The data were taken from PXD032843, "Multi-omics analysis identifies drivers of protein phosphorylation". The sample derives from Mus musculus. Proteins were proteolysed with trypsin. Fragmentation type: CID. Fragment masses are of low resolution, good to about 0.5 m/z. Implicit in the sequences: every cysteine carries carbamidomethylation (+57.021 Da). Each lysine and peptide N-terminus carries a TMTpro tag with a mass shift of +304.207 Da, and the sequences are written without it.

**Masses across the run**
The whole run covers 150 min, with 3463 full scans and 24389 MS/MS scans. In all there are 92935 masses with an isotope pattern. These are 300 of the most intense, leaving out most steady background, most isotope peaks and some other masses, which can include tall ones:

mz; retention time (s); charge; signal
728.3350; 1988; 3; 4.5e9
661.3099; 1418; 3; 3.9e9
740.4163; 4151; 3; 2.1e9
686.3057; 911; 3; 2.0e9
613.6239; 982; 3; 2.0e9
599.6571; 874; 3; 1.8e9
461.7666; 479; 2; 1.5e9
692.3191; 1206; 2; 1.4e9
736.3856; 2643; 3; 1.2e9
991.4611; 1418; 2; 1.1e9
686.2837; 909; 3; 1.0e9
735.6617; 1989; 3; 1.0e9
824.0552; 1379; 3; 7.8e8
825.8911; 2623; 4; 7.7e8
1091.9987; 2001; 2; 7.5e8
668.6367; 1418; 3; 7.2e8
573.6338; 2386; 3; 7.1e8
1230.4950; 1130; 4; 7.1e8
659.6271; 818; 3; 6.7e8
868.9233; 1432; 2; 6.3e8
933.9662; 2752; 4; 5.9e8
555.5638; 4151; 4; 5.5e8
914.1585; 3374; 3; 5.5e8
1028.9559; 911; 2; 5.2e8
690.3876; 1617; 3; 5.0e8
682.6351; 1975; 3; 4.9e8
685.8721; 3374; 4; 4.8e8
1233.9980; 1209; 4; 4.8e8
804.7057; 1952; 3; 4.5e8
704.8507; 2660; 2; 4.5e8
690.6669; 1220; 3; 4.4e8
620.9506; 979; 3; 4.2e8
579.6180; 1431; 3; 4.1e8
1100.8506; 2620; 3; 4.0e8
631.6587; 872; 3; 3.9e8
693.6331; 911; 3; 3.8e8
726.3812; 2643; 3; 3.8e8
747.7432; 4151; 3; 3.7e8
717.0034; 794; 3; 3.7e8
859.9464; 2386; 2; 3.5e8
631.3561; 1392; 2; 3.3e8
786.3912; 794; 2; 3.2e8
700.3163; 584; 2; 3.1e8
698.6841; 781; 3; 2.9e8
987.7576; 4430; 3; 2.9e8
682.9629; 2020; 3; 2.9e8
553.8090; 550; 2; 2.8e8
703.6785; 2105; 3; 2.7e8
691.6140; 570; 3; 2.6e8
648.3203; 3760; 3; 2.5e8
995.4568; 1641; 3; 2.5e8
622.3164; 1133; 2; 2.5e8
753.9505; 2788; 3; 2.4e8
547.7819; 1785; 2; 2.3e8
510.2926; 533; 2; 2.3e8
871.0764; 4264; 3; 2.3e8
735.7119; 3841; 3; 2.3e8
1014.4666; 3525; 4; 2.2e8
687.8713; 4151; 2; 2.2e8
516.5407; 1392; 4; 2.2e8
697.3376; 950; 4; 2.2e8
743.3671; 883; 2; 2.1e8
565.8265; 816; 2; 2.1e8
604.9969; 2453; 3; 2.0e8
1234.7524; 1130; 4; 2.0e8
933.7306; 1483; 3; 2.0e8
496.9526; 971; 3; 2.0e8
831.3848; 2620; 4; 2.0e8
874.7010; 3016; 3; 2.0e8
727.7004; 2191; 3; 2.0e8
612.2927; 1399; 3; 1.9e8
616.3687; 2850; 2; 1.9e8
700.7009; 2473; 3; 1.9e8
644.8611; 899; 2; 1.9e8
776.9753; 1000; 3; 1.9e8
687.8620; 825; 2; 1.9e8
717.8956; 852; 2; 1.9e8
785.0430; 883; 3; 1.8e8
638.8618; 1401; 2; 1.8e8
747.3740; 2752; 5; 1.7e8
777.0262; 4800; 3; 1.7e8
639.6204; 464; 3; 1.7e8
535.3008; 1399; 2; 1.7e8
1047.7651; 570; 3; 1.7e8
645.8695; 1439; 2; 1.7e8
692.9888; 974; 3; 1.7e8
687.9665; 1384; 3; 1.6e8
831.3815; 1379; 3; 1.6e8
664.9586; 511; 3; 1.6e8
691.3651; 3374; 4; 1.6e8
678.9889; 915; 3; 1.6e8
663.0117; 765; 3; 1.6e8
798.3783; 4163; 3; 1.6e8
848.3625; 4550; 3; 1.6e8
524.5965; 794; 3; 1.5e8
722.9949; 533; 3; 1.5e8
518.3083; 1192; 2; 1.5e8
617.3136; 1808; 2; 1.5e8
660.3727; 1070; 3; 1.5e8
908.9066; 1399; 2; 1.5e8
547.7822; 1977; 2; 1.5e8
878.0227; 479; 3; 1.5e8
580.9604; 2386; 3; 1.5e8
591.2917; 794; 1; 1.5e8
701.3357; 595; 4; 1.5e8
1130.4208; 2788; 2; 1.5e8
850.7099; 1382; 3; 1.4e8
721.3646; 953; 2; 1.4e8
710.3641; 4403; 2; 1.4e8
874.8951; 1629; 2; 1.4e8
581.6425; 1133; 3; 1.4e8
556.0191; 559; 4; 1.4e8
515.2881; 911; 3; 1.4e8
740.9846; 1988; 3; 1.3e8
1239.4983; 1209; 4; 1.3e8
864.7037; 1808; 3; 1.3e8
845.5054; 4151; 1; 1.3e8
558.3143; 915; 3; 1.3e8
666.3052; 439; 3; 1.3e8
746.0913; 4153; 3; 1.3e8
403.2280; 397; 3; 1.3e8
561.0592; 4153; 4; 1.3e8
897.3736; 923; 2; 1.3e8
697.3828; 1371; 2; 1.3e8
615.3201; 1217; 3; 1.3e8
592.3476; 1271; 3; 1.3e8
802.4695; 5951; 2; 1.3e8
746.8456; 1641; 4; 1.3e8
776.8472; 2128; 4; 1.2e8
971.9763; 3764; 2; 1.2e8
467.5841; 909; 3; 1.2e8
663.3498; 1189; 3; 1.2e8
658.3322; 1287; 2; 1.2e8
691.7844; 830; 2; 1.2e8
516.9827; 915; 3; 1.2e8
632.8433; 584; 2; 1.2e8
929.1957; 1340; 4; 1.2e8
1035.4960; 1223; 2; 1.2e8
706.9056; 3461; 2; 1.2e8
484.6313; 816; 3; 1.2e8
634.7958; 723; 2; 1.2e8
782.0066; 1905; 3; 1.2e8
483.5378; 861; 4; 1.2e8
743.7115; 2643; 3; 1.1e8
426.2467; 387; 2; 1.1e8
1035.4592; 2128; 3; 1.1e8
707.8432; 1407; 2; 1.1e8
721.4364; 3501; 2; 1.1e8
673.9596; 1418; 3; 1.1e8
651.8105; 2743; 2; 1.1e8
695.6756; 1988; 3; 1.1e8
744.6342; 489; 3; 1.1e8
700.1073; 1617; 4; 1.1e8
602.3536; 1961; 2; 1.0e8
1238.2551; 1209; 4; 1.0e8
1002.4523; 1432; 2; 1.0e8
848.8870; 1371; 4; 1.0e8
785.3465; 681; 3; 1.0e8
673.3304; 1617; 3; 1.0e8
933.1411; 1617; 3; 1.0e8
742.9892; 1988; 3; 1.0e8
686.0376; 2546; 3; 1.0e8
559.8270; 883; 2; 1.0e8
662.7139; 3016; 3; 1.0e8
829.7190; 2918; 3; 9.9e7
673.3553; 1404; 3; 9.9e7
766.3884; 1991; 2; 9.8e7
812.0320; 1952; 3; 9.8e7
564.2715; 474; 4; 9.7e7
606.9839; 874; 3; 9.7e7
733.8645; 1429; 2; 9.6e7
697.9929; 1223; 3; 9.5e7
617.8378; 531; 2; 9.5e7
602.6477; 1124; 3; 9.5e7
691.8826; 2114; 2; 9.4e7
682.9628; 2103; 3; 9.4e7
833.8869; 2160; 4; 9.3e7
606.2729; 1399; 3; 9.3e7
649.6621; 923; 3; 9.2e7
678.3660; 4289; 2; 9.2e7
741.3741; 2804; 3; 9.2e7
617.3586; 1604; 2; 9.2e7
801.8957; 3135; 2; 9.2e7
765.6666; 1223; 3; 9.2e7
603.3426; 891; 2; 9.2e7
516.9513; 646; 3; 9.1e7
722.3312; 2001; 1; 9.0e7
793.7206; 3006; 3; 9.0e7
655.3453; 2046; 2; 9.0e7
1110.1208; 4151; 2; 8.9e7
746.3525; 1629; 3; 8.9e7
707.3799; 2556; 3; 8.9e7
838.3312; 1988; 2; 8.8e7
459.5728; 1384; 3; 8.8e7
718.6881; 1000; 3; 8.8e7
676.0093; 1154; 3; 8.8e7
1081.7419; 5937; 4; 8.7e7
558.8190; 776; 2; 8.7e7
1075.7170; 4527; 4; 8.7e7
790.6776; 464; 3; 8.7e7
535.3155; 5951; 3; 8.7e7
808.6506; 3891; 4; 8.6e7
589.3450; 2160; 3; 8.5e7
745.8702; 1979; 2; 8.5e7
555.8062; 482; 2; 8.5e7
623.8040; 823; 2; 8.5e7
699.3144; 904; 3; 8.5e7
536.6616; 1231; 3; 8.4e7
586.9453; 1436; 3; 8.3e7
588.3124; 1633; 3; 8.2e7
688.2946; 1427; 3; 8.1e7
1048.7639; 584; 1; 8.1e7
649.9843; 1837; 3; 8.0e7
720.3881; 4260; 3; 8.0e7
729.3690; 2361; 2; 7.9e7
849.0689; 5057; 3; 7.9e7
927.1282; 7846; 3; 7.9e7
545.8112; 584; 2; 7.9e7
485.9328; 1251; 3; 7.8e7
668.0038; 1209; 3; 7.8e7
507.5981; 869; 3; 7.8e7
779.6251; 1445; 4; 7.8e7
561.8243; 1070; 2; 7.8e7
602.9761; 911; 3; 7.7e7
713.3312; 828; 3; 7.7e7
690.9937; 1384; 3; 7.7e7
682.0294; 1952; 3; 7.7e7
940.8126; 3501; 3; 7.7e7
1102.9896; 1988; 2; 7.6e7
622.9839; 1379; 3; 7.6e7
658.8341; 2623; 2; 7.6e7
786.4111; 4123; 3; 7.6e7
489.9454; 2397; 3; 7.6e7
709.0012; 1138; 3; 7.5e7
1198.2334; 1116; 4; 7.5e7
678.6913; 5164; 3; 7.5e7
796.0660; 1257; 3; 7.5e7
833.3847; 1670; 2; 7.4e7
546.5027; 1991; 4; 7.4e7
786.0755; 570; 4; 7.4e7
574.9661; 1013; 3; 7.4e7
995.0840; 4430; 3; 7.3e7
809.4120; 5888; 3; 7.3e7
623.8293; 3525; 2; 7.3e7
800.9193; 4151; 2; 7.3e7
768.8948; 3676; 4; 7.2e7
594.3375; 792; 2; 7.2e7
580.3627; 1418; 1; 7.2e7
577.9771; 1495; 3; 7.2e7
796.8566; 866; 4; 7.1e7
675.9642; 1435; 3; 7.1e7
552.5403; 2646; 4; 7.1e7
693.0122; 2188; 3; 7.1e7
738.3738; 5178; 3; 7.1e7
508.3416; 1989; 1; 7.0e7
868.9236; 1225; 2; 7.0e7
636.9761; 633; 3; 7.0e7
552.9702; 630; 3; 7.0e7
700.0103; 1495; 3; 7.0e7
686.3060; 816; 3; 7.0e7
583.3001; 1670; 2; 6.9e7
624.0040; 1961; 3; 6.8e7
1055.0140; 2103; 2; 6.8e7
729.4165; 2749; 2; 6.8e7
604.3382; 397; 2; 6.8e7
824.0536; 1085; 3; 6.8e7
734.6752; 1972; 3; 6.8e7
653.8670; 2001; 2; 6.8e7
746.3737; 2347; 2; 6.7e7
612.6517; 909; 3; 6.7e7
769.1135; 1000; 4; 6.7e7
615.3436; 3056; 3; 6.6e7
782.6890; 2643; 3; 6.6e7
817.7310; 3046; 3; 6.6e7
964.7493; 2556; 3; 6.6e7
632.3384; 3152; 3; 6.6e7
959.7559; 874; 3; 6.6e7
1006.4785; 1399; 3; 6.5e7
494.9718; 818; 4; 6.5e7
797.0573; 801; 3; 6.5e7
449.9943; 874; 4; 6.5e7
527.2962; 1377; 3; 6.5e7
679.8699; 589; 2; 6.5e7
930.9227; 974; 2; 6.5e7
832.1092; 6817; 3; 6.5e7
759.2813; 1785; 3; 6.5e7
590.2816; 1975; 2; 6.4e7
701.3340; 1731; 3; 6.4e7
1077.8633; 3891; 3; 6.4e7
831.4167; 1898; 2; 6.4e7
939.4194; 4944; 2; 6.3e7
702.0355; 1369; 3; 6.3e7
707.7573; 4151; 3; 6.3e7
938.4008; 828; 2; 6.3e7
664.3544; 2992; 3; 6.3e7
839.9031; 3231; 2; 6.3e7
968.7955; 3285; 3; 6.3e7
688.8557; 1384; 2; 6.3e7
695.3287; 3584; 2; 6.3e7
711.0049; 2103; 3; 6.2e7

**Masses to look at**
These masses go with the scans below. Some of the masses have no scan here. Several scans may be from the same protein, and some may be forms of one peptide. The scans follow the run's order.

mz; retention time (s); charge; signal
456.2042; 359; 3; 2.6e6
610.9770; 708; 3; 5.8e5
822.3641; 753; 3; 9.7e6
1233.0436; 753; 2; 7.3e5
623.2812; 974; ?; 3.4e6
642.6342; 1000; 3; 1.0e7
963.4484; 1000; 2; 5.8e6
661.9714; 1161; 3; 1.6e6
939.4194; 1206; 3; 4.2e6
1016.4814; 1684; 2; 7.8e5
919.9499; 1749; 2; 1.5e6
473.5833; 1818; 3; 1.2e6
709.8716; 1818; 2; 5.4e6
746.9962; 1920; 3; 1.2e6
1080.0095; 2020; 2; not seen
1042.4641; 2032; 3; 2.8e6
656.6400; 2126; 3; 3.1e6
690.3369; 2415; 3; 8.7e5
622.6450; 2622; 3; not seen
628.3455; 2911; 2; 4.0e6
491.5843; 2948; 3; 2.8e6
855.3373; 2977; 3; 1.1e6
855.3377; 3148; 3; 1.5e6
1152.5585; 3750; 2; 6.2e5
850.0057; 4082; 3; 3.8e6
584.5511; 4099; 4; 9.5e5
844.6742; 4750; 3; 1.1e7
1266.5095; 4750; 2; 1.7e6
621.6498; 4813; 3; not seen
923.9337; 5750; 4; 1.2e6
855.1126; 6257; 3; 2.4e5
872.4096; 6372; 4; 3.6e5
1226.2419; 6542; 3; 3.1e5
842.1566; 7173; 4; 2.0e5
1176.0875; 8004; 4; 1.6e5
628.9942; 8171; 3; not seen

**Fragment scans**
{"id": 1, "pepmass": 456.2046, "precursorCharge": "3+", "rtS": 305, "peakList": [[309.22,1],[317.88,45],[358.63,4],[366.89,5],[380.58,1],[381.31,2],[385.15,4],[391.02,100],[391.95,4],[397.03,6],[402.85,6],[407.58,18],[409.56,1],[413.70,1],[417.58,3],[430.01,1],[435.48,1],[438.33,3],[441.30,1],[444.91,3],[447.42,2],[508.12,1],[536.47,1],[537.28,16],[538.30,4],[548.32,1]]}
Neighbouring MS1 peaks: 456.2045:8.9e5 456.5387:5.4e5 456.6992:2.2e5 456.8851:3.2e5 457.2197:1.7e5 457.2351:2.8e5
Fragment annotation: 444.91 b4++, 317.88 y5-H3PO4++ or y4++, 537.28 b2-H3PO4+ or y4-H3PO4+
Best match: YS(ph)PRHS(ph)R (0.75); Y(ph)SPRHS(ph)R (0.15); Y(ph)S(ph)PRHSR (0.10)
Positional isomers that this scan does not fully resolve.
From: Serine/arginine-rich splicing factor 1 (Srsf1, Q6PDM2)

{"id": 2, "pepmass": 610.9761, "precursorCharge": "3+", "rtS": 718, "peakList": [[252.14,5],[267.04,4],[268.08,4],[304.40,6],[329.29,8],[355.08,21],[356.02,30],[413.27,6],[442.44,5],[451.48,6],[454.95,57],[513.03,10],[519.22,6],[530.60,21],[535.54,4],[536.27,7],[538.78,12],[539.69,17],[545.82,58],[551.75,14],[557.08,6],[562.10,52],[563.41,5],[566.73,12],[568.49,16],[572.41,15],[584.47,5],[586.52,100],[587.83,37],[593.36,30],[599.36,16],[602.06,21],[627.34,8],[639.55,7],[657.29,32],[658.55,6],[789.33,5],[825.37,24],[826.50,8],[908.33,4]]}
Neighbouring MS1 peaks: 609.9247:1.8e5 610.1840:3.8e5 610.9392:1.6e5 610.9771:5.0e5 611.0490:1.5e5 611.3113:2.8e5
Fragment annotation: 627.34 y5+, 539.69 y9++, 587.83 y10++, 657.29 b3+, 329.29 b3++, 538.78 y10-H3PO4++, 454.95 b6-H3PO4++ or y8-H3PO4++, 825.37 y7+ or b5+
Best match: HSQPAT(ph)PTPLQNR (0.65); HSQPATPT(ph)PLQNR (0.30)
Positional isomers that this scan does not fully resolve.
From: PDZ and LIM domain protein 7 (Pdlim7, Q3TJD7)

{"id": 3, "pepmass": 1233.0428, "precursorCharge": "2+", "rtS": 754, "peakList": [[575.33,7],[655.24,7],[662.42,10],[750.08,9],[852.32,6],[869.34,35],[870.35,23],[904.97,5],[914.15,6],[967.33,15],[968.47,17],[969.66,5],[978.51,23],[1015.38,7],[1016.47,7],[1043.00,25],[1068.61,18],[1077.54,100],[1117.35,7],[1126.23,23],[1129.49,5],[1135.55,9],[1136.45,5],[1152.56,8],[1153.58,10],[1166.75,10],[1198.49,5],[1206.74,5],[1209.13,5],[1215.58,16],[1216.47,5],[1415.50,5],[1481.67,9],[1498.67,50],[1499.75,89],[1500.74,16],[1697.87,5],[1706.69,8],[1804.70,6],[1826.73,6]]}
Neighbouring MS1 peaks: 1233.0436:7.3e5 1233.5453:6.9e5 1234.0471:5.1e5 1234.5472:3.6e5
Fragment annotation: 967.33 y8+, 1706.69 y15+, 575.33 b3+, 662.42 b4+, 1015.38 b7+, 1152.56 b8+, 1498.67 b12+, 750.08 b12++, 1126.23 b18++, 852.32 y7-H2O+, 869.34 y8-H3PO4+, 1215.58 y12-H3PO4+, 1135.55 b8-NH3+, 1481.67 b12-NH3+, 1136.45 b8-NH3+ iso1, 1216.47 y12-H3PO4+ iso1
Best match: AAQSPQQHSSGDPTEEES(ph)PV (0.85); AAQSPQQHSSGDPT(ph)EEESPV (0.05)
Positional isomers that this scan does not fully resolve.
From: Monocarboxylate transporter 1 (Slc16a1, P53986)

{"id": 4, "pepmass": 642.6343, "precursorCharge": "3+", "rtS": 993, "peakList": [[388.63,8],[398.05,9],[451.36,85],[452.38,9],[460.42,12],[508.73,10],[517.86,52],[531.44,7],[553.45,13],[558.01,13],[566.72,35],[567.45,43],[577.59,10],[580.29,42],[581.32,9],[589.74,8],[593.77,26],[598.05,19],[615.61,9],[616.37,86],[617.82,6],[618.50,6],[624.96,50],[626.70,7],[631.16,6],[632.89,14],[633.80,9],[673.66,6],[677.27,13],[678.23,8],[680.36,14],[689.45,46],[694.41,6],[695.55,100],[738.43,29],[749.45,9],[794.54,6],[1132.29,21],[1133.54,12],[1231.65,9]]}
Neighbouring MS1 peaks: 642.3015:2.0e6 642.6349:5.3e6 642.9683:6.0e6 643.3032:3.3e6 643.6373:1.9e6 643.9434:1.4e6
Fragment annotation: 451.36 y1+, 580.29 y2+, 695.55 y3+, 794.54 y4+, 398.05 y4++, 589.74 y7++, 749.45 b4+, 1132.29 b7+, 566.72 b7++, 616.37 b8++, 673.66 b9++, 738.43 b10++, 677.27 y3-H2O+, 680.36 y9-H2O++, 531.44 b2-H2O+, 460.42 b6-H3PO4++, 517.86 b7-H3PO4++, 624.96 y8++ or b9-H3PO4++, 689.45 y9++ or b10-H3PO4++, 1231.65 b8+ or y8-NH3+, 452.38 y1+ iso1, 581.32 y2+ iso1
Best match: EDEAS(ph)TDVDEK (0.90); EDEAST(ph)DVDEK (0.10)
Positional isomers that this scan does not fully resolve.
From: Monocarboxylate transporter 1 (Slc16a1, P53986)

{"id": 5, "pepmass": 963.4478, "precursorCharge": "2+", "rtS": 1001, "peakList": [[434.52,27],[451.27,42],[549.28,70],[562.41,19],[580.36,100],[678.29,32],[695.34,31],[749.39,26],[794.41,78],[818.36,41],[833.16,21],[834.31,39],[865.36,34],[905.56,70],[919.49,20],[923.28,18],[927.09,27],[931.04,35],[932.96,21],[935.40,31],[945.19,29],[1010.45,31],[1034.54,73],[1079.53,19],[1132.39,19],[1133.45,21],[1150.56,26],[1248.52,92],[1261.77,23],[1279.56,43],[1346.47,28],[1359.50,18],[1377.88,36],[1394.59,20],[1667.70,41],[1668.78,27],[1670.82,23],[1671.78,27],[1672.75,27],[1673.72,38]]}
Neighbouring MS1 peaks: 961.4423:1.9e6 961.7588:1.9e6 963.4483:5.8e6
Same neutral mass as scan 4, at another charge and at about the same time. Recurring here: that scan's b4+, b7+, y1+, y2+, y3+ and y4+.
Fragment annotation: 451.27 y1+, 580.36 y2+, 695.34 y3+, 794.41 y4+, 1010.45 y6+, 1248.52 y8+, 549.28 b2+, 678.29 b3+, 749.39 b4+, 1132.39 b7+, 1346.47 b9+, 1079.53 y7-H3PO4+, 1150.56 y8-H3PO4+, 1279.56 y9-H3PO4+, 1359.50 y9-H2O+, 1394.59 y10-H3PO4+, 818.36 b5-H3PO4+, 919.49 b6-H3PO4+, 1034.54 b7-H3PO4+, 1133.45 b8-H3PO4+
Best match: EDEAS(ph)TDVDEK (0.95); EDEAST(ph)DVDEK (0.05)
Positional isomers that this scan does not fully resolve.
From: Monocarboxylate transporter 1 (Slc16a1, P53986)

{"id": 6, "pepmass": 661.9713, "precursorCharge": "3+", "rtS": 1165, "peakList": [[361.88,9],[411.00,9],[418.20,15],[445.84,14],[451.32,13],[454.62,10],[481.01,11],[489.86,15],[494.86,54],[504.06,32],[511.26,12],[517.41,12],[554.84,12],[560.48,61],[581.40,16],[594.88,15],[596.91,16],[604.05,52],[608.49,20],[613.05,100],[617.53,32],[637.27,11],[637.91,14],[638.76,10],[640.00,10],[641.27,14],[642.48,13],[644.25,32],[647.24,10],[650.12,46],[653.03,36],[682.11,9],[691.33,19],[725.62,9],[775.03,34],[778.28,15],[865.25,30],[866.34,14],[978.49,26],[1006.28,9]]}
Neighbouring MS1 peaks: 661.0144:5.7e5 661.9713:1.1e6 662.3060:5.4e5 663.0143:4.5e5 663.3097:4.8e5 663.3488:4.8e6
Fragment annotation: 418.20 y3+, 691.33 y6+, 778.28 y7+, 865.25 y8+, 978.49 y9+, 489.86 y9++, 1006.28 b7+, 560.48 b8++, 604.05 b9++, 554.84 b9-H3PO4++, 594.88 b9-H2O++, 775.03 b13-H2O++, 511.26 b8-H3PO4++ or b2-H2O+, 647.24 b10++ or y12-H2O++, 866.34 y8+ iso1
Best match: S(ph)GSGM(ox)SVISSSSVDQR (0.45); SGS(ph)GM(ox)SVISSSSVDQR (0.35); SGSGM(ox)S(ph)VISSSSVDQR (0.10)
Positional isomers that this scan does not fully resolve.
From: Intersectin-1 (Itsn1, Q9Z0R4)

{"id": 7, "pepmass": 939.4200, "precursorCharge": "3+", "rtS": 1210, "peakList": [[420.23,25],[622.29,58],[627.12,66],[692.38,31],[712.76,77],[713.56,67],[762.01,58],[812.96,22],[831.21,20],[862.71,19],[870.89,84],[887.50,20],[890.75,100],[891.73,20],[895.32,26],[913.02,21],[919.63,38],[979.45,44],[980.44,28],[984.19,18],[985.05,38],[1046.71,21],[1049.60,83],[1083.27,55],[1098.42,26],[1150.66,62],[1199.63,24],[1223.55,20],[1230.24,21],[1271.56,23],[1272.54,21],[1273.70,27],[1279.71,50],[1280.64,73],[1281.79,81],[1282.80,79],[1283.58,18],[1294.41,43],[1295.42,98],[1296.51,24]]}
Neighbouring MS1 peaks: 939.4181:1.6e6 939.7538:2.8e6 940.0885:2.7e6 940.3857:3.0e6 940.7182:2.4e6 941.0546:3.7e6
Fragment annotation: 979.45 y8+, 1223.55 y10+, 1294.41 y11+, 1098.42 y16++, 420.23 b1+, 622.29 b3+, 762.01 b8++, 919.63 b11++, 984.19 b12++, 627.12 b6-H3PO4++, 712.76 b8-H3PO4++, 812.96 b10-H3PO4++, 870.89 b11-H3PO4++, 980.44 y8+ iso1
Best match: DSDKES(ph)GDAEDEVSCETVR (0.95)
From: Regulator of microtubule dynamics protein 3 (Rmdn3, Q3UJU9)

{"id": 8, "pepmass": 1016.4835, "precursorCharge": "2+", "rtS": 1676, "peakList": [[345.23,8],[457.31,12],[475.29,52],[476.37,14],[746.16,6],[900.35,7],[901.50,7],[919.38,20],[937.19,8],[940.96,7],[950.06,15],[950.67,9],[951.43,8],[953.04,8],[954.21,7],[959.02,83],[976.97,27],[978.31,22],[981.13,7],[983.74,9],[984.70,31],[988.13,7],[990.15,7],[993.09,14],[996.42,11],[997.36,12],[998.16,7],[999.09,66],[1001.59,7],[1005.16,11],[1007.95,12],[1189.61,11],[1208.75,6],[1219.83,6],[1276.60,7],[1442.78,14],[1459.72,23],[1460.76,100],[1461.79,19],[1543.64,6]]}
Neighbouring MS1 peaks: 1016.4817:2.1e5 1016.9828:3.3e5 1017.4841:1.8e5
Fragment annotation: 345.23 y3+, 1459.72 y14+, 900.35 y8-NH3+, 1442.78 y14-NH3+, 475.29 b2-H3PO4+, 746.16 b5-H3PO4+, 476.37 b2-H3PO4+ iso1
Best match: ST(ph)PSSGDVQVTEDAVR (0.40); S(ph)TPSSGDVQVTEDAVR (0.40)
Positional isomers that this scan does not fully resolve.
From: General transcription factor IIF subunit 1 (Gtf2f1, Q3THK3)

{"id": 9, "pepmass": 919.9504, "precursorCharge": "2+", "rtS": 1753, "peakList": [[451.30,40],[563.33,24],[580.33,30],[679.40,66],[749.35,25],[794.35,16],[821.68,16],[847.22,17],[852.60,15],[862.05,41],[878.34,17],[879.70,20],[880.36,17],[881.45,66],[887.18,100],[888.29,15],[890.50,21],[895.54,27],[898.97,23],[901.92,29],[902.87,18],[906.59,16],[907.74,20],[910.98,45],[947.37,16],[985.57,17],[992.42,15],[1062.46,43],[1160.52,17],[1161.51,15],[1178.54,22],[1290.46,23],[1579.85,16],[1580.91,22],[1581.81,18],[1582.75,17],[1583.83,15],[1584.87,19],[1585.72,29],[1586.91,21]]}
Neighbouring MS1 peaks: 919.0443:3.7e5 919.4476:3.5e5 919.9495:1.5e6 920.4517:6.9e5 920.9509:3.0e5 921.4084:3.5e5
Fragment annotation: 451.30 y1+, 580.33 y2+, 679.40 y3+, 794.35 y4+, 749.35 b4+, 878.34 b5+, 1160.52 b7+, 992.42 y6-H3PO4+, 1178.54 y8-H3PO4+, 947.37 b6-H3PO4+, 1062.46 b7-H3PO4+, 1290.46 b9-H3PO4+, 563.33 b2+ or y2-NH3+, 910.98 p-H2O++
Best match: EESVES(ph)DVEK (0.80); EES(ph)VESDVEK (0.15)
Positional isomers that this scan does not fully resolve.
From: Protein ITPRID2 (Itprid2, Q922B9)

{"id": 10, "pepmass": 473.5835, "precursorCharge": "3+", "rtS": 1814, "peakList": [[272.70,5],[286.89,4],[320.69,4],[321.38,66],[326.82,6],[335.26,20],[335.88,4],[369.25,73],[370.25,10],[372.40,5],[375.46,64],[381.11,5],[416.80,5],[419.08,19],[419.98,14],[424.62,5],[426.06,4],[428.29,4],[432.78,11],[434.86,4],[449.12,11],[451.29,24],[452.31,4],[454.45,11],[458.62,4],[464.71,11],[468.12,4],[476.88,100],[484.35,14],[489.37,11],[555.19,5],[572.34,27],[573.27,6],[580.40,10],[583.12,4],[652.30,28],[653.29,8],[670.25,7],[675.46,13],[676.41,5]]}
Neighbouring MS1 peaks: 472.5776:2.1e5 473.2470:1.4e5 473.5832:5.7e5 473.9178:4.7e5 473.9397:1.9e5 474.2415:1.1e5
Fragment annotation: 369.25 y3+, 484.35 y4+, 555.19 y5+, 326.82 y6++, 375.46 y7++, 489.37 b2+, 670.25 b3+, 432.78 b5++, 416.80 y8-H3PO4++, 572.34 b3-H3PO4+, 476.88 b7-H3PO4++, 652.30 y6+ or b3-H2O+, 370.25 y3+ iso1, 573.27 b3-H3PO4+ iso1
Best match: ALT(ph)PPADPPR (0.99)
From: PDZ and LIM domain protein 7 (Pdlim7, Q3TJD7)

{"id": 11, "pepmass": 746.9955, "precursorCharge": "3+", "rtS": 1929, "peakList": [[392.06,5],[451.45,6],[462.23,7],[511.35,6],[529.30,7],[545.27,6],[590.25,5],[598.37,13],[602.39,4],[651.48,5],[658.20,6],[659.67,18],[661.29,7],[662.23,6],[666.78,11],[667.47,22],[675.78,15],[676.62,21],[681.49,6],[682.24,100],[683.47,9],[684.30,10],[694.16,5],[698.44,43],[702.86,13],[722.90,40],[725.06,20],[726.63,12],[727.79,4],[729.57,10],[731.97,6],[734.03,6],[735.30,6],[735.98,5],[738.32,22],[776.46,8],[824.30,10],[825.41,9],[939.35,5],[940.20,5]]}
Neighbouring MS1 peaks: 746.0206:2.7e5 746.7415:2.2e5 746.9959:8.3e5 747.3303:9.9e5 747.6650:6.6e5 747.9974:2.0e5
Fragment annotation: 462.23 y4+, 590.25 y5+, 661.29 y6+, 824.30 y7+, 939.35 y8+, 667.47 y11++, 392.06 b1+, 529.30 b2+, 666.78 y12-H3PO4++, 598.37 b3-H3PO4+, 545.27 b7-H3PO4++, 659.67 b9-H3PO4++, 776.46 b11-H3PO4++
Best match: SHS(ph)LPNS(ph)LDYAQASER (0.85); S(ph)HSLPNS(ph)LDYAQASER (0.10)
Positional isomers that this scan does not fully resolve.
From: Regulator of microtubule dynamics protein 3 (Rmdn3, Q3UJU9)

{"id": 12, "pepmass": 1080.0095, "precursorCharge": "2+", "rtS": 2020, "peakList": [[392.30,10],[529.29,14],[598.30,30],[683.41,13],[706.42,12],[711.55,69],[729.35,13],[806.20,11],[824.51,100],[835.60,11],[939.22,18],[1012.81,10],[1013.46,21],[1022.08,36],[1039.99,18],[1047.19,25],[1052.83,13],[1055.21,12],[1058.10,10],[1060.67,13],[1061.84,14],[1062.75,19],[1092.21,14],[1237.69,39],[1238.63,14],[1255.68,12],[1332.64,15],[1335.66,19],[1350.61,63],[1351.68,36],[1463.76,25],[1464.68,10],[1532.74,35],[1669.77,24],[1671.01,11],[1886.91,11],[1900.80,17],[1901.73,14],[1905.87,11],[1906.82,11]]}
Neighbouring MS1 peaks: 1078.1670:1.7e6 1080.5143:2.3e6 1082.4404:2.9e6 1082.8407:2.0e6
Relative to scan 11, this peptide measures about 79.96 Da lighter. The peaks in common include scan 11's b1+, b2+ and y7+.
Fragment annotation: 824.51 y7+, 1350.61 y12+, 1463.76 y13+, 392.30 b1+, 529.29 b2+, 1335.66 b9+, 1332.64 y12-H2O+, 1532.74 y14-H3PO4+, 835.60 y15-H3PO4++, 598.30 b3-H3PO4+, 711.55 b4-H3PO4+, 1237.69 b9-H3PO4+, 1886.91 b15-H3PO4+, 1669.77 y15-H3PO4+ or a12+, 1238.63 b9-H3PO4+ iso1, 1351.68 y12+ iso1, 1464.68 y13+ iso1
Best match: SHS(ph)LPNSLDYAQASER (0.85); SHSLPNS(ph)LDYAQASER (0.10)
Positional isomers that this scan does not fully resolve.
From: Regulator of microtubule dynamics protein 3 (Rmdn3, Q3UJU9)

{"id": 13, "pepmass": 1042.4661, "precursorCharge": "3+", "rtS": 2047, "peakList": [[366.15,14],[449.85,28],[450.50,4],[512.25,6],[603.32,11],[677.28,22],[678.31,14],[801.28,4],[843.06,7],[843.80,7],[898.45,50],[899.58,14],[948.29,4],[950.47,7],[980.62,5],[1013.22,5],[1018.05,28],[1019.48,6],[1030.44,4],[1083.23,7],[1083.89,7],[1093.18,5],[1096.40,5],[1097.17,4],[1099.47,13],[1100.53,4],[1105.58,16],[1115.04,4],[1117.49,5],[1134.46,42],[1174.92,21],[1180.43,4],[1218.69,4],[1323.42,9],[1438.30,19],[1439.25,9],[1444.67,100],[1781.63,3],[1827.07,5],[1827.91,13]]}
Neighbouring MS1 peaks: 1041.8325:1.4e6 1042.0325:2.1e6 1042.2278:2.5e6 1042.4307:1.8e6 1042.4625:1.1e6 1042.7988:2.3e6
Fragment annotation: 603.32 y5+, 801.28 y7+, 898.45 y8+, 449.85 y8++, 1030.44 b7+, 1117.49 b8+, 1218.69 y11-NH3+, 1019.48 b8-H3PO4+, 1099.47 b8-H2O+, 980.62 b18-H2O++, 1444.67 a13+, 899.58 y8+ iso1, 1100.53 b8-H2O+ iso1
Best match: SS(ph)PSSSLSPGSGGTDSDSSYPPTPTTER (0.30); SSPS(ph)SSLSPGSGGTDSDSSYPPTPTTER (0.05); SSPSS(ph)SLSPGSGGTDSDSSYPPTPTTER (0.05); SSPSSSLS(ph)PGSGGTDSDSSYPPTPTTER (0.05)
Positional isomers that this scan does not fully resolve.
From: Calmin (Clmn, Q8C5W0), if the peptide is right

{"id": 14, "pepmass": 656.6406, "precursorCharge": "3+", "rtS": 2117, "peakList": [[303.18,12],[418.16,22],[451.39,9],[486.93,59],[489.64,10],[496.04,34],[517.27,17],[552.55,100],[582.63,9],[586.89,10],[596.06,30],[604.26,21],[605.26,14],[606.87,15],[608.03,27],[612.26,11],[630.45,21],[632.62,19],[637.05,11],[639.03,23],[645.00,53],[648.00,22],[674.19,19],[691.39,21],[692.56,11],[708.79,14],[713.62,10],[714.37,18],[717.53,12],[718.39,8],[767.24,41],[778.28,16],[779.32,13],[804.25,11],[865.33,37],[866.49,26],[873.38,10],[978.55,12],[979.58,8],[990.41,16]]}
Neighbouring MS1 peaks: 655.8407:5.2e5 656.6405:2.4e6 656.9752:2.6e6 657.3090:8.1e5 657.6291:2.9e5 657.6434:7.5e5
Fragment annotation: 303.18 y2+, 418.16 y3+, 517.27 y4+, 604.26 y5+, 691.39 y6+, 778.28 y7+, 865.33 y8+, 978.55 y9+, 489.64 y9++, 582.63 y11++, 804.25 b5+, 990.41 b7+, 552.55 b8++, 596.06 b9++, 873.38 b6-H2O+, 586.89 b9-H2O++, 630.45 b10-H2O++, 692.56 y6+ iso1, 866.49 y8+ iso1, 979.58 y9+ iso1
Best match: SGS(ph)GMSVISSSSVDQR (0.65); S(ph)GSGMSVISSSSVDQR (0.35)
Positional isomers that this scan does not fully resolve.
From: Intersectin-1 (Itsn1, Q9Z0R4)

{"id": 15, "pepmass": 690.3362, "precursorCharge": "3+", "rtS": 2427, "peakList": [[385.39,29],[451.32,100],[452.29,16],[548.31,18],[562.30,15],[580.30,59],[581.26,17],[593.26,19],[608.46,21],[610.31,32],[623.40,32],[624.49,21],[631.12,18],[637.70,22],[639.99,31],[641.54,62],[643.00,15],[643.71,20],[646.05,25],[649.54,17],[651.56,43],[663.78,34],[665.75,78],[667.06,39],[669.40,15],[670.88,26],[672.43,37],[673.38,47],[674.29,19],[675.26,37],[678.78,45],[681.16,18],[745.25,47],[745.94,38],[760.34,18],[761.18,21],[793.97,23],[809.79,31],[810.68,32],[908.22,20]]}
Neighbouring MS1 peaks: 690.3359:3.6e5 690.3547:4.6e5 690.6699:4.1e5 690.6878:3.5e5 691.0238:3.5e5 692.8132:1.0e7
Fragment annotation: 451.32 y1+, 580.30 y2+, 745.25 b9++, 809.79 b10++, 562.30 y2-H2O+, 639.99 b8-H3PO4++, 761.18 b10-H3PO4++, 631.12 b7++ or b2-H2O+, 452.29 y1+ iso1, 581.26 y2+ iso1
Best match: YT(ph)PEEEQDLEK (0.85)
From: Protein ITPRID2 (Itprid2, Q922B9)

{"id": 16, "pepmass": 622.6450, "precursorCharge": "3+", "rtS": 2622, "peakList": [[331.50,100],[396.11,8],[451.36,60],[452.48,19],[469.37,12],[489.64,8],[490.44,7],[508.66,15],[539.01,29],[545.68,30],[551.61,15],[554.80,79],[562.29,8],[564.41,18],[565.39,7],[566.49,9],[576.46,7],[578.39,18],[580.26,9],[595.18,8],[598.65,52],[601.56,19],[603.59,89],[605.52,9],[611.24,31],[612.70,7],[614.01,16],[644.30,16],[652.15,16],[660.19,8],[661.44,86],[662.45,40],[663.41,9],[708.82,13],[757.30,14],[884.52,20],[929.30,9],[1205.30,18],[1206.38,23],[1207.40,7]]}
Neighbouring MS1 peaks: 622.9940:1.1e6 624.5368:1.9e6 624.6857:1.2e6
Fragment annotation: 451.36 y1+, 564.41 y2+, 661.44 y3+, 331.50 y3++, 469.37 y5++, 644.30 b3+, 757.30 b4+, 929.30 b6+, 539.01 b7++, 603.59 b8++, 652.15 b9++, 489.64 b7-H3PO4++, 452.48 y1+ iso1, 565.39 y2+ iso1, 662.45 y3+ iso1
Best match: S(ph)GDLGDM(ox)EPLK (0.99)
From: Catenin delta-1 (Ctnnd1, P30999)

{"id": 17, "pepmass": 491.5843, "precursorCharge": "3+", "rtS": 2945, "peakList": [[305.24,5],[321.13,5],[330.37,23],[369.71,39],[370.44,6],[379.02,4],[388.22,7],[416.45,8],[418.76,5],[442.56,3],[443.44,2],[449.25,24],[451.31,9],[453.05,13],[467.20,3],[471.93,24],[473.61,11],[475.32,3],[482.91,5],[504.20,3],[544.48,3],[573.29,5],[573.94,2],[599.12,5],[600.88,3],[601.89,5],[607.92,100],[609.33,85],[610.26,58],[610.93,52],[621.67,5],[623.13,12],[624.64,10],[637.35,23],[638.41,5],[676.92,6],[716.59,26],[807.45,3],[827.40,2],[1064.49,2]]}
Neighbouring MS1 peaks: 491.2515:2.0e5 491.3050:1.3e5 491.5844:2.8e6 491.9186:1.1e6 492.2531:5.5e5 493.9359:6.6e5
Fragment annotation: no ion series assigned
Best match: no reliable match

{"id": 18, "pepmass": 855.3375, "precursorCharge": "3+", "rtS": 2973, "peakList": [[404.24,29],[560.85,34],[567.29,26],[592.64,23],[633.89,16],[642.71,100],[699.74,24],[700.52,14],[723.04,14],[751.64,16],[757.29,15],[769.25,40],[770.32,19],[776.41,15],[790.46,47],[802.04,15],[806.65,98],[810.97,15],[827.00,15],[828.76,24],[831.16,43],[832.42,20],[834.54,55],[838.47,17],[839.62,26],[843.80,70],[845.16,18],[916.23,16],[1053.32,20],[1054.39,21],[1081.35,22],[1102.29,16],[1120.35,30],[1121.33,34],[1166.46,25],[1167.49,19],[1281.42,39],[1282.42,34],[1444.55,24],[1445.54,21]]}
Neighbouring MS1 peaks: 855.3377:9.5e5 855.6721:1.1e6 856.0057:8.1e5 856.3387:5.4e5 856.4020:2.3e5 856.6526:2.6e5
Fragment annotation: 404.24 y4+, 567.29 y5+, 769.25 y7+, 916.23 y8+, 1120.35 y10+, 560.85 y10++, 642.71 y11++, 699.74 y12++, 1053.32 b6+, 1166.46 b7+, 1281.42 b8+, 1444.55 b9+, 723.04 b9++, 751.64 b10++, 1081.35 b15++, 770.32 y7+ iso1, 1167.49 b7+ iso1, 1282.42 b8+ iso1, 1445.54 b9+ iso1
Best match: SMGY(ph)DDLDYGM(ox)M(ox)SDYGTAR (0.75); S(ph)MGYDDLDYGM(ox)M(ox)SDYGTAR (0.15)
Positional isomers that this scan does not fully resolve.
From: Catenin delta-1 (Ctnnd1, P30999)

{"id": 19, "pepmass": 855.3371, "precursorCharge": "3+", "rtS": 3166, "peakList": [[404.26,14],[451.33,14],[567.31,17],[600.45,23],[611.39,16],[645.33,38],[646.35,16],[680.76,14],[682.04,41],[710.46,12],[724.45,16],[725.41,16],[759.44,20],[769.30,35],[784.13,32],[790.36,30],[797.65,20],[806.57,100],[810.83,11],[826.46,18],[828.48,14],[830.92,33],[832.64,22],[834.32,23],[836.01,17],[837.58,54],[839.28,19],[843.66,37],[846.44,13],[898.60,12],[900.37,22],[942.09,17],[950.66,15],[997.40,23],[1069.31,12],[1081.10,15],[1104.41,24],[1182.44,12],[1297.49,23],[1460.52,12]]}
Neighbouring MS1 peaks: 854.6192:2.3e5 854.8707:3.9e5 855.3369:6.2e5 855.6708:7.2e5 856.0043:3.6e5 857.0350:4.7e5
Fragment annotation: 404.26 y4+, 567.31 y5+, 769.30 y7+, 900.37 y8+, 1104.41 y10+, 839.28 b4+, 1069.31 b6+, 1182.44 b7+, 1297.49 b8+, 1460.52 b9+, 759.44 b10++, 832.64 b11++, 898.60 b12++, 942.09 b13++, 1081.10 b15++, 682.04 b9-H3PO4++, 710.46 b10-H3PO4++, 784.13 b11-H3PO4++, 950.66 b14-H3PO4++
Best match: S(ph)M(ox)GYDDLDYGM(ox)MSDYGTAR (0.75); SM(ox)GY(ph)DDLDYGM(ox)MSDYGTAR (0.20)
Positional isomers that this scan does not fully resolve.
From: Catenin delta-1 (Ctnnd1, P30999)

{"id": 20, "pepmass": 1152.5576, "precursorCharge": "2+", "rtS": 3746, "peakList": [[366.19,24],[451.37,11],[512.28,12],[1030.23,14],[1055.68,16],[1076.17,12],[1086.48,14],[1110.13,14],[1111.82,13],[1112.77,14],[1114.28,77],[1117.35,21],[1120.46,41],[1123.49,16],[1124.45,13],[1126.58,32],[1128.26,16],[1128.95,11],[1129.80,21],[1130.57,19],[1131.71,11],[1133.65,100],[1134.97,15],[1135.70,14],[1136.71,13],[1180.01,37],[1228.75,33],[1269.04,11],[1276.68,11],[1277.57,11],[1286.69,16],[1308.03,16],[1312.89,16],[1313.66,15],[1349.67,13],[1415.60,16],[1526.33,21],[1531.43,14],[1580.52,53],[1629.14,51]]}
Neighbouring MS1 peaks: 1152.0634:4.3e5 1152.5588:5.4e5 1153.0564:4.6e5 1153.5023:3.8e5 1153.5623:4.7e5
Fragment annotation: 451.37 y1+, 1086.48 y8+, 1120.46 b8-H3PO4+
Best match: S(ph)LASFEAQGSGMSSEK (0.20); SLAS(ph)FEAQGSGMSSEK (0.15); SLASFEAQGSGMS(ph)SEK (0.10); SLASFEAQGSGMSS(ph)EK (0.05)
Positional isomers that this scan does not fully resolve.
From: Protein ITPRID2 (Itprid2, Q922B9), if the peptide is right

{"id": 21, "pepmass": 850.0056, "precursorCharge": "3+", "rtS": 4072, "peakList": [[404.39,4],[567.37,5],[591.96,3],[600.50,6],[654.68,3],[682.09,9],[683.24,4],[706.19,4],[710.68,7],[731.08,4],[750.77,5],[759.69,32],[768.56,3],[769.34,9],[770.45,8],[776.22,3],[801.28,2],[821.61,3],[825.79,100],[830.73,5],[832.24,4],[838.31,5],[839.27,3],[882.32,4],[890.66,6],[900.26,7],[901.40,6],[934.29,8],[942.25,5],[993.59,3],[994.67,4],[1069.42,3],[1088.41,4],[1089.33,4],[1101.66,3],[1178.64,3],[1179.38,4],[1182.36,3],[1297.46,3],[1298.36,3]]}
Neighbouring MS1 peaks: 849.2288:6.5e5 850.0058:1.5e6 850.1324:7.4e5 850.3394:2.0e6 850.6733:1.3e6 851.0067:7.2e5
Fragment annotation: 404.39 y4+, 567.37 y5+, 769.34 y7+, 900.26 y8+, 1088.41 y10+, 1069.42 b6+, 1182.36 b7+, 1297.46 b8+, 759.69 b10++, 882.32 y8-H2O+, 682.09 b9-H3PO4++ or y6+, 1298.36 b8+ iso1
Best match: S(ph)M(ox)GYDDLDYGMMSDYGTAR (0.80); SM(ox)GY(ph)DDLDYGMMSDYGTAR (0.20)
Positional isomers that this scan does not fully resolve.
From: Catenin delta-1 (Ctnnd1, P30999)

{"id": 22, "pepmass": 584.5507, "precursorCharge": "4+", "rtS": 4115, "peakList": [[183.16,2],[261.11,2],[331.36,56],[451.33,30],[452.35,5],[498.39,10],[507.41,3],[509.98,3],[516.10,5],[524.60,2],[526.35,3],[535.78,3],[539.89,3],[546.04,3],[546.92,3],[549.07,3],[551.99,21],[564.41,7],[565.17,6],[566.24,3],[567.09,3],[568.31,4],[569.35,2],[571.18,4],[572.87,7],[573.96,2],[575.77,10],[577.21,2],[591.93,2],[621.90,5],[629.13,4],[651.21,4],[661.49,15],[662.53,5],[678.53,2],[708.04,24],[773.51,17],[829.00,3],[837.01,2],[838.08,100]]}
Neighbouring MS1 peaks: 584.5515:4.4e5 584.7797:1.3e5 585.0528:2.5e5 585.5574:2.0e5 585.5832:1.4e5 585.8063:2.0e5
Relative to scan 16, this peptide measures about 469.26 Da heavier. The peaks in common include scan 16's y1+, y2+ and y3++. Shifted by that mass, divided by the ion's charge: that scan's b8++ to 838.08 (b12++ here).
Fragment annotation: 451.33 y1+, 564.41 y2+, 331.36 y3++, 621.90 b8++, 708.04 b10++, 838.08 b12++, 572.87 b8-H3PO4++, 661.49 y3+ or y9++, 773.51 b11++ or y4-NH3+, 452.35 y1+ iso1
Best match: T(ph)LDRSGDLGDMEPLK (0.50); TLDRS(ph)GDLGDMEPLK (0.45)
Positional isomers that this scan does not fully resolve.
From: Catenin delta-1 (Ctnnd1, P30999)

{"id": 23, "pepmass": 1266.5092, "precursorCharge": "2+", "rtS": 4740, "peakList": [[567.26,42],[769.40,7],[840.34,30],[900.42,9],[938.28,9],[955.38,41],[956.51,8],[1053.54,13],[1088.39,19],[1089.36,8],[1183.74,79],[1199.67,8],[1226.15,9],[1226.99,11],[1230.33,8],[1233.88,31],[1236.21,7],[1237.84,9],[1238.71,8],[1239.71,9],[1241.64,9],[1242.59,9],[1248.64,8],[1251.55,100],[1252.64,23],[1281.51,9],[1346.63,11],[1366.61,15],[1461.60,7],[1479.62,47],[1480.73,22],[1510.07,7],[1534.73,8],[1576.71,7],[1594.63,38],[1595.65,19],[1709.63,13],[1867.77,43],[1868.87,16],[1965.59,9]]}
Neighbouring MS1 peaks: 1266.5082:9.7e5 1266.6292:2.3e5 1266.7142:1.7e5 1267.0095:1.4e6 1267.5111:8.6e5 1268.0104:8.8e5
Fragment annotation: 567.26 y5+, 769.40 y7+, 900.42 y8+, 1088.39 y10+, 1251.55 y11+, 1366.61 y12+, 1479.62 y13+, 1594.63 y14+, 1709.63 y15+, 938.28 b5+, 1053.54 b6+, 1281.51 b8+, 1965.59 b14+, 1461.60 y13-H2O+, 1576.71 y14-H2O+, 840.34 b5-H3PO4+, 955.38 b6-H3PO4+, 1346.63 b9-H3PO4+, 1534.73 b11-H3PO4+, 1867.77 b14-H3PO4+, 956.51 b6-H3PO4+ iso1, 1089.36 y10+ iso1, 1252.64 y11+ iso1, 1480.73 y13+ iso1, 1595.65 y14+ iso1, 1868.87 b14-H3PO4+ iso1
Best match: S(ph)MGYDDLDYGMMSDYGTAR (0.99)
From: Catenin delta-1 (Ctnnd1, P30999)

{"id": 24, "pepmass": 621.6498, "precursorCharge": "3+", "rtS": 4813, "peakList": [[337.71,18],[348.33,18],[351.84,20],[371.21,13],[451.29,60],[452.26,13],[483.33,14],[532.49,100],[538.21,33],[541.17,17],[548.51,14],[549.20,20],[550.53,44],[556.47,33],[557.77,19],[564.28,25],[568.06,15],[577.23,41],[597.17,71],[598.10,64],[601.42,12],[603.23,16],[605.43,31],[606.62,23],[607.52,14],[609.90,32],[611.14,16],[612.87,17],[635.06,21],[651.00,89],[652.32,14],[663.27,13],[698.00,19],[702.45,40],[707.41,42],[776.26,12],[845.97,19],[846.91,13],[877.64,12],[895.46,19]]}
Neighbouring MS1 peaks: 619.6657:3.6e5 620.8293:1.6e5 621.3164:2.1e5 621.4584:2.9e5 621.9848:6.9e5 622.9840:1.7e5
Fragment annotation: 371.21 y3+, 538.21 y4+, 532.49 y9++, 550.53 b7++, 702.45 b4-H3PO4+, 557.77 b8-H3PO4++, 698.00 b10-H3PO4++, 663.27 b9++ or y11-H2O++
Best match: SQS(ph)LPTTLLS(ph)PVR (0.45); S(ph)QSLPTTLLS(ph)PVR (0.40)
Positional isomers that this scan does not fully resolve.
From: Protein ITPRID2 (Itprid2, Q922B9), if the peptide is right

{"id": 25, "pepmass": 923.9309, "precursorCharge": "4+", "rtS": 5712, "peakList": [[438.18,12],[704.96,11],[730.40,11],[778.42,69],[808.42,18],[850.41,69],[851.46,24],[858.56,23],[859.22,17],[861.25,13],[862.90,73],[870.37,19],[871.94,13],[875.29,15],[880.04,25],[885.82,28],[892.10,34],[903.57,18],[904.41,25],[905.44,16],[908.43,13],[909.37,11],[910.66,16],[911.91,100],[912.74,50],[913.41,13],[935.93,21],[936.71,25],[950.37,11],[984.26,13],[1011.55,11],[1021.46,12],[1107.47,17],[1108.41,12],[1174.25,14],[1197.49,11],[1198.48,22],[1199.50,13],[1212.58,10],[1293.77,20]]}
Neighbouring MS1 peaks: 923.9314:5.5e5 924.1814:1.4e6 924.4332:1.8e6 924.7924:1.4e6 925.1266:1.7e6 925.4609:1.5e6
Fragment annotation: 850.41 y7+, 1107.47 y9+, 935.93 y15++, 904.41 b4+, 704.96 b8++, 1293.77 b18++, 1197.49 b7-H3PO4+, 911.91 b12++ or b13-H3PO4++, 851.46 y7+ iso1, 905.44 b4+ iso1, 1108.41 y9+ iso1
Best match: LRS(ph)YEDM(ox)IGEEVPPDQYYWAPLAQHER (0.55); LRSY(ph)EDM(ox)IGEEVPPDQYYWAPLAQHER (0.05)
Positional isomers that this scan does not fully resolve.
From: Catenin delta-1 (Ctnnd1, P30999), if the peptide is right

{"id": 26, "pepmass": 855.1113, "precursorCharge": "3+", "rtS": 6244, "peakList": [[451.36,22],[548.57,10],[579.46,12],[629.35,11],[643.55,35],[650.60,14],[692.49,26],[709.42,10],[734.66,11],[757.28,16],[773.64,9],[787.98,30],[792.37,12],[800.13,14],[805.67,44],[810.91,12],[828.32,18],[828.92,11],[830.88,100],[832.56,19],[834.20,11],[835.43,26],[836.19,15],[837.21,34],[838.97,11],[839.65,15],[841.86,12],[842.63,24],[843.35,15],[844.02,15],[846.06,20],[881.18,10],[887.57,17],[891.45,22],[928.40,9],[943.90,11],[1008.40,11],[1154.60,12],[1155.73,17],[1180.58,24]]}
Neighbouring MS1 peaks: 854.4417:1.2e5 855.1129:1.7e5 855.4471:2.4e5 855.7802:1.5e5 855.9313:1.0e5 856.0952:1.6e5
Fragment annotation: 451.36 y1+, 579.46 y2+, 805.67 y4+, 1180.58 y7+, 787.98 y10++, 709.42 b4+, 891.45 b6-H3PO4+, 643.55 b9-H3PO4++, 773.64 b11-H3PO4++, 830.88 b12-H3PO4++, 887.57 b13-H3PO4++, 692.49 y3+ or b9++
Best match: AYGLLS(ph)PCHPYDILQK (0.98)
From: ARL14 effector protein (Arl14ep, Q8BIX3)

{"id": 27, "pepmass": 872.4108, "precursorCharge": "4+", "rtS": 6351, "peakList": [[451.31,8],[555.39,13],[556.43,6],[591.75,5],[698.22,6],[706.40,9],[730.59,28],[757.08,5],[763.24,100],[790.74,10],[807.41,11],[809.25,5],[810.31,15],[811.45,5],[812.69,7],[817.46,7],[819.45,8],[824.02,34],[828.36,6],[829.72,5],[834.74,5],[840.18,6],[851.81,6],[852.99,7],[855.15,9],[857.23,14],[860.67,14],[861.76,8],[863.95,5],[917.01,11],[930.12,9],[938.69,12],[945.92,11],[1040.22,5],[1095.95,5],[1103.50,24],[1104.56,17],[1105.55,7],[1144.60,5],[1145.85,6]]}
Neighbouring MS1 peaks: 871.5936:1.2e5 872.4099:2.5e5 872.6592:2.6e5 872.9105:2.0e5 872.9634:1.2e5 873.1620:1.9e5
Fragment annotation: 555.39 y5+, 807.41 y7+, 730.59 y19+++, 810.31 b4+, 1144.60 y10-NH3+, 1103.50 b7-H3PO4+, 938.69 b13-H2O++, 556.43 y5+ iso1, 811.45 b4+ iso1, 1104.56 b7-H3PO4+ iso1
Best match: SCEEPLT(ph)PPPHS(ph)PTSMLQLIHDPVSPR (0.40); SCEEPLTPPPHS(ph)PTS(ph)MLQLIHDPVSPR (0.20); SCEEPLT(ph)PPPHSPTS(ph)MLQLIHDPVSPR (0.10); SCEEPLTPPPHS(ph)PT(ph)SMLQLIHDPVSPR (0.10)
Positional isomers that this scan does not fully resolve.
From: Lysine-specific demethylase 2A (Kdm2a, P59997), if the peptide is right

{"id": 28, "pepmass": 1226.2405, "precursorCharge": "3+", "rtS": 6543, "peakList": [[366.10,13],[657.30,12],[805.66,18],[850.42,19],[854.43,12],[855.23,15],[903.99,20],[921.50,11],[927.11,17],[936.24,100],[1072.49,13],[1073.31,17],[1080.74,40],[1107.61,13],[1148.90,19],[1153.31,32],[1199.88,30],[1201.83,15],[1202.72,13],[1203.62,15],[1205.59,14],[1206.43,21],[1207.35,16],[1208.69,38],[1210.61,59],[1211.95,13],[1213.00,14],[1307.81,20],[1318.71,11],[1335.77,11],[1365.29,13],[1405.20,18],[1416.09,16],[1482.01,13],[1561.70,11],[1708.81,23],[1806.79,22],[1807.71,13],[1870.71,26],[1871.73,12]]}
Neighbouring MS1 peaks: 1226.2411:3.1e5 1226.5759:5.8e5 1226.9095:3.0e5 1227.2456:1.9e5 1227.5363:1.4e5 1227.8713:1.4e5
Fragment annotation: 850.42 y7+, 921.50 y8+, 1107.61 y9+, 1561.70 y12+, 1870.71 y15+, 936.24 y15++, 657.30 y16+++, 1199.88 y20++, 854.43 b11++, 1806.79 b12+, 927.11 y15-H2O++, 805.66 b11-H3PO4++, 1708.81 b12-H3PO4+, 855.23 b12-H3PO4++, 1073.31 b16-H3PO4++, 1365.29 b20-H3PO4++, 1405.20 b20-H2O++, 1807.71 b12+ iso1, 1871.73 y15+ iso1
Best match: LRS(ph)YEDMIGEEVPPDQYYWAPLAQHER (0.85)
From: Catenin delta-1 (Ctnnd1, P30999)

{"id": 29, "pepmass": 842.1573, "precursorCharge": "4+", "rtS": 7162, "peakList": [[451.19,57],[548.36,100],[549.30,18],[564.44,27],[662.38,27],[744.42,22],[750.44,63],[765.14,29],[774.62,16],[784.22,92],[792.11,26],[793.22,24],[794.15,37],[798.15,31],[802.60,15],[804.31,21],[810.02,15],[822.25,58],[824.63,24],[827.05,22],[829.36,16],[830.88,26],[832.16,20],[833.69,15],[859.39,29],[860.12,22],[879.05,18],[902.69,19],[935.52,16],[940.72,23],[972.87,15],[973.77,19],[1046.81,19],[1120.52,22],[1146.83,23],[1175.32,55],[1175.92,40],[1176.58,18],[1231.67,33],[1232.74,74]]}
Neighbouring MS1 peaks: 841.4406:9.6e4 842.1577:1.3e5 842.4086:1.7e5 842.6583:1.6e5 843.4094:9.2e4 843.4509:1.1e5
Fragment annotation: 451.19 y1+, 548.36 y2+, 662.38 y3+, 859.39 y12++, 1046.81 b14++, 1146.83 b16++, 1175.32 b17++, 1231.67 b18++, 879.05 y13-H3PO4++, 744.42 b4-H2O+, 549.30 y2+ iso1
Best match: SPWSMDENLM(ox)HIS(ph)YEAGILENPK (0.30); SPWSM(ox)DENLMHIS(ph)YEAGILENPK (0.30); S(ph)PWSMDENLM(ox)HISYEAGILENPK (0.15); SPWSMDENLM(ox)HISY(ph)EAGILENPK (0.05)
Positional isomers that this scan does not fully resolve.
From: Argininosuccinate synthase (Ass1, P16460)

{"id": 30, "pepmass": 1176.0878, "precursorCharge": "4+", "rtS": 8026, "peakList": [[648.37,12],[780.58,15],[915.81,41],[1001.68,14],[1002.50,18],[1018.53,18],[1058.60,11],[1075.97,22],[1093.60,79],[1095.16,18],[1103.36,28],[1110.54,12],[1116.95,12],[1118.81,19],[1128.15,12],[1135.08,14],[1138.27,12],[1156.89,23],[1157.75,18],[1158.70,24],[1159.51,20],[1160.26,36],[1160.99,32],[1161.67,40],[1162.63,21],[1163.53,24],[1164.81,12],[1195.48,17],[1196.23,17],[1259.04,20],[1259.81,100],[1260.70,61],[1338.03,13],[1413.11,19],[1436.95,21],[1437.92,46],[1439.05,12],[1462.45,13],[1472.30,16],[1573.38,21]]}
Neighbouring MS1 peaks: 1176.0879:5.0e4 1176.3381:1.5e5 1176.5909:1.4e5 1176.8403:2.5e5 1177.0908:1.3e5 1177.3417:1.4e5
Fragment annotation: 915.81 y17++, 1018.53 b15++, 1103.36 b17++, 1195.48 b19++, 1259.04 b20++, 1436.95 b23++, 1163.53 y10-NH3+
Best match: QLTACPELPHNVQEILGLAQPEEPSSPSPPVSPM(ox)PLS(ph)PTR (0.40); QLTACPELPHNVQEILGLAQPEEPSSPSPPVS(ph)PM(ox)PLSPTR (0.05)
Positional isomers that this scan does not fully resolve.
From: TBC1 domain family member 17 (Tbc1d17, Q8BYH7), if the peptide is right

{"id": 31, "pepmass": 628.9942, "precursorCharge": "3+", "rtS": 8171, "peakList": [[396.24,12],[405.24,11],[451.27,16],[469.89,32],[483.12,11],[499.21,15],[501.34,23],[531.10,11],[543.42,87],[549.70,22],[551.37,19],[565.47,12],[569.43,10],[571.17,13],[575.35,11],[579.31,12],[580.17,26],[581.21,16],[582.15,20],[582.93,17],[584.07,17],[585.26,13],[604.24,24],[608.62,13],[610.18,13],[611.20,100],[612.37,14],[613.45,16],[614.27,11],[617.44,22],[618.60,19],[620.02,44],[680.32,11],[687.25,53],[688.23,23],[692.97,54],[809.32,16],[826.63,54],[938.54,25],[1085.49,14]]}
Fragment annotation: 501.34 y5+, 687.25 y6+, 680.32 b3+, 809.32 b4+, 938.54 b5+, 469.89 b5++, 1085.49 b6+, 543.42 b6++, 692.97 b8++, 826.63 b11++, 688.23 y6+ iso1
Best match: EFVEEFIWPAVQS (0.90)
From: Argininosuccinate synthase (Ass1, P16460)

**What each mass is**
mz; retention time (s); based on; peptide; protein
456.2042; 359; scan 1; YS(ph)PRHS(ph)R (site uncertain); Srsf1
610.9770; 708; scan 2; HSQPAT(ph)PTPLQNR (site uncertain); Pdlim7
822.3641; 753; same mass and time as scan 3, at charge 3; AAQSPQQHSSGDPTEEES(ph)PV (site uncertain); Slc16a1
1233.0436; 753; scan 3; AAQSPQQHSSGDPTEEES(ph)PV (site uncertain); Slc16a1
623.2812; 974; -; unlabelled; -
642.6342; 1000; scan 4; EDEAS(ph)TDVDEK (site uncertain); Slc16a1
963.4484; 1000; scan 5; EDEAS(ph)TDVDEK (site uncertain); Slc16a1
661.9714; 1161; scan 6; S(ph)GSGM(ox)SVISSSSVDQR (site uncertain); Itsn1
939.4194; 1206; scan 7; DSDKES(ph)GDAEDEVSCETVR; Rmdn3
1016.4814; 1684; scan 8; ST(ph)PSSGDVQVTEDAVR (site uncertain); Gtf2f1
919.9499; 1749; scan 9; EESVES(ph)DVEK (site uncertain); Itprid2
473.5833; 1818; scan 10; ALT(ph)PPADPPR; Pdlim7
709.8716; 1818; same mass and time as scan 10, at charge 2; ALT(ph)PPADPPR; Pdlim7
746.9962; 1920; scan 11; SHS(ph)LPNS(ph)LDYAQASER (site uncertain); Rmdn3
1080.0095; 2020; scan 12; SHS(ph)LPNSLDYAQASER (site uncertain); Rmdn3
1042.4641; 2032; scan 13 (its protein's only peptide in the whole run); SS(ph)PSSSLSPGSGGTDSDSSYPPTPTTER (only a guess); Clmn, if the peptide is right (rests on one peptide)
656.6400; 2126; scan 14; SGS(ph)GMSVISSSSVDQR (site uncertain); Itsn1
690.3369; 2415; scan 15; YT(ph)PEEEQDLEK; Itprid2
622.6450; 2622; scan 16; S(ph)GDLGDM(ox)EPLK; Ctnnd1
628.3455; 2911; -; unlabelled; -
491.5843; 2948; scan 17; unlabelled; -
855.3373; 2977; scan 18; SMGY(ph)DDLDYGM(ox)M(ox)SDYGTAR (site uncertain); Ctnnd1
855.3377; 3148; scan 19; S(ph)M(ox)GYDDLDYGM(ox)MSDYGTAR (site uncertain); Ctnnd1
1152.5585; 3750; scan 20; S(ph)LASFEAQGSGMSSEK (only a guess); Itprid2, if the peptide is right
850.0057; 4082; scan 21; S(ph)M(ox)GYDDLDYGMMSDYGTAR (site uncertain); Ctnnd1
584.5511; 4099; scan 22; T(ph)LDRSGDLGDMEPLK (site uncertain); Ctnnd1
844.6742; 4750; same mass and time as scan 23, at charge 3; S(ph)MGYDDLDYGMMSDYGTAR; Ctnnd1
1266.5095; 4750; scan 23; S(ph)MGYDDLDYGMMSDYGTAR; Ctnnd1
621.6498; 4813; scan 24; SQS(ph)LPTTLLS(ph)PVR (only a guess); Itprid2, if the peptide is right
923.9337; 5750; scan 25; LRS(ph)YEDM(ox)IGEEVPPDQYYWAPLAQHER (uncertain); Ctnnd1, if the peptide is right
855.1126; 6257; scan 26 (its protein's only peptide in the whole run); AYGLLS(ph)PCHPYDILQK; Arl14ep (rests on one peptide)
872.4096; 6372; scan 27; SCEEPLT(ph)PPPHS(ph)PTSMLQLIHDPVSPR (only a guess); Kdm2a, if the peptide is right
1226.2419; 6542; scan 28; LRS(ph)YEDMIGEEVPPDQYYWAPLAQHER; Ctnnd1
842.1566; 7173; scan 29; SPWSMDENLM(ox)HIS(ph)YEAGILENPK (site uncertain); Ass1
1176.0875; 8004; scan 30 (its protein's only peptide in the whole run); QLTACPELPHNVQEILGLAQPEEPSSPSPPVSPM(ox)PLS(ph)PTR (only a guess); Tbc1d17, if the peptide is right (rests on one peptide)
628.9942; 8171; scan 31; EFVEEFIWPAVQS; Ass1

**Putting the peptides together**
- Scans 2 and 10: 2 peptides of PDZ and LIM domain protein 7 (Pdlim7, Q3TJD7). These scans cover residues 94-103 and 246-258 of its 457 residues.
- Scans 3, 4 and 5: 2 peptides of Monocarboxylate transporter 1 (Slc16a1, P53986). These scans cover residues 457-467 and 474-493 of its 493 residues.
- Scans 7, 11 and 12: 2 peptides of Regulator of microtubule dynamics protein 3 (Rmdn3, Q3UJU9). These scans cover residues 44-59 and 188-206 of its 470 residues.
- Scans 9 and 15: 2 peptides of Protein ITPRID2 (Itprid2, Q922B9). These scans cover residues 638-647 and 774-784 of its 1252 residues. Scans 20 and 24 may belong here too.
- Scans 16, 18, 19, 21, 22, 23 and 28: 4 peptides of Catenin delta-1 (Ctnnd1, P30999). These scans cover residues 288-306, 318-344 and 916-930 of its 938 residues. Scan 25 may belong here too.
- Scans 29 and 31: 2 peptides of Argininosuccinate synthase (Ass1, P16460). These scans cover residues 67-79 and 177-199 of its 412 residues.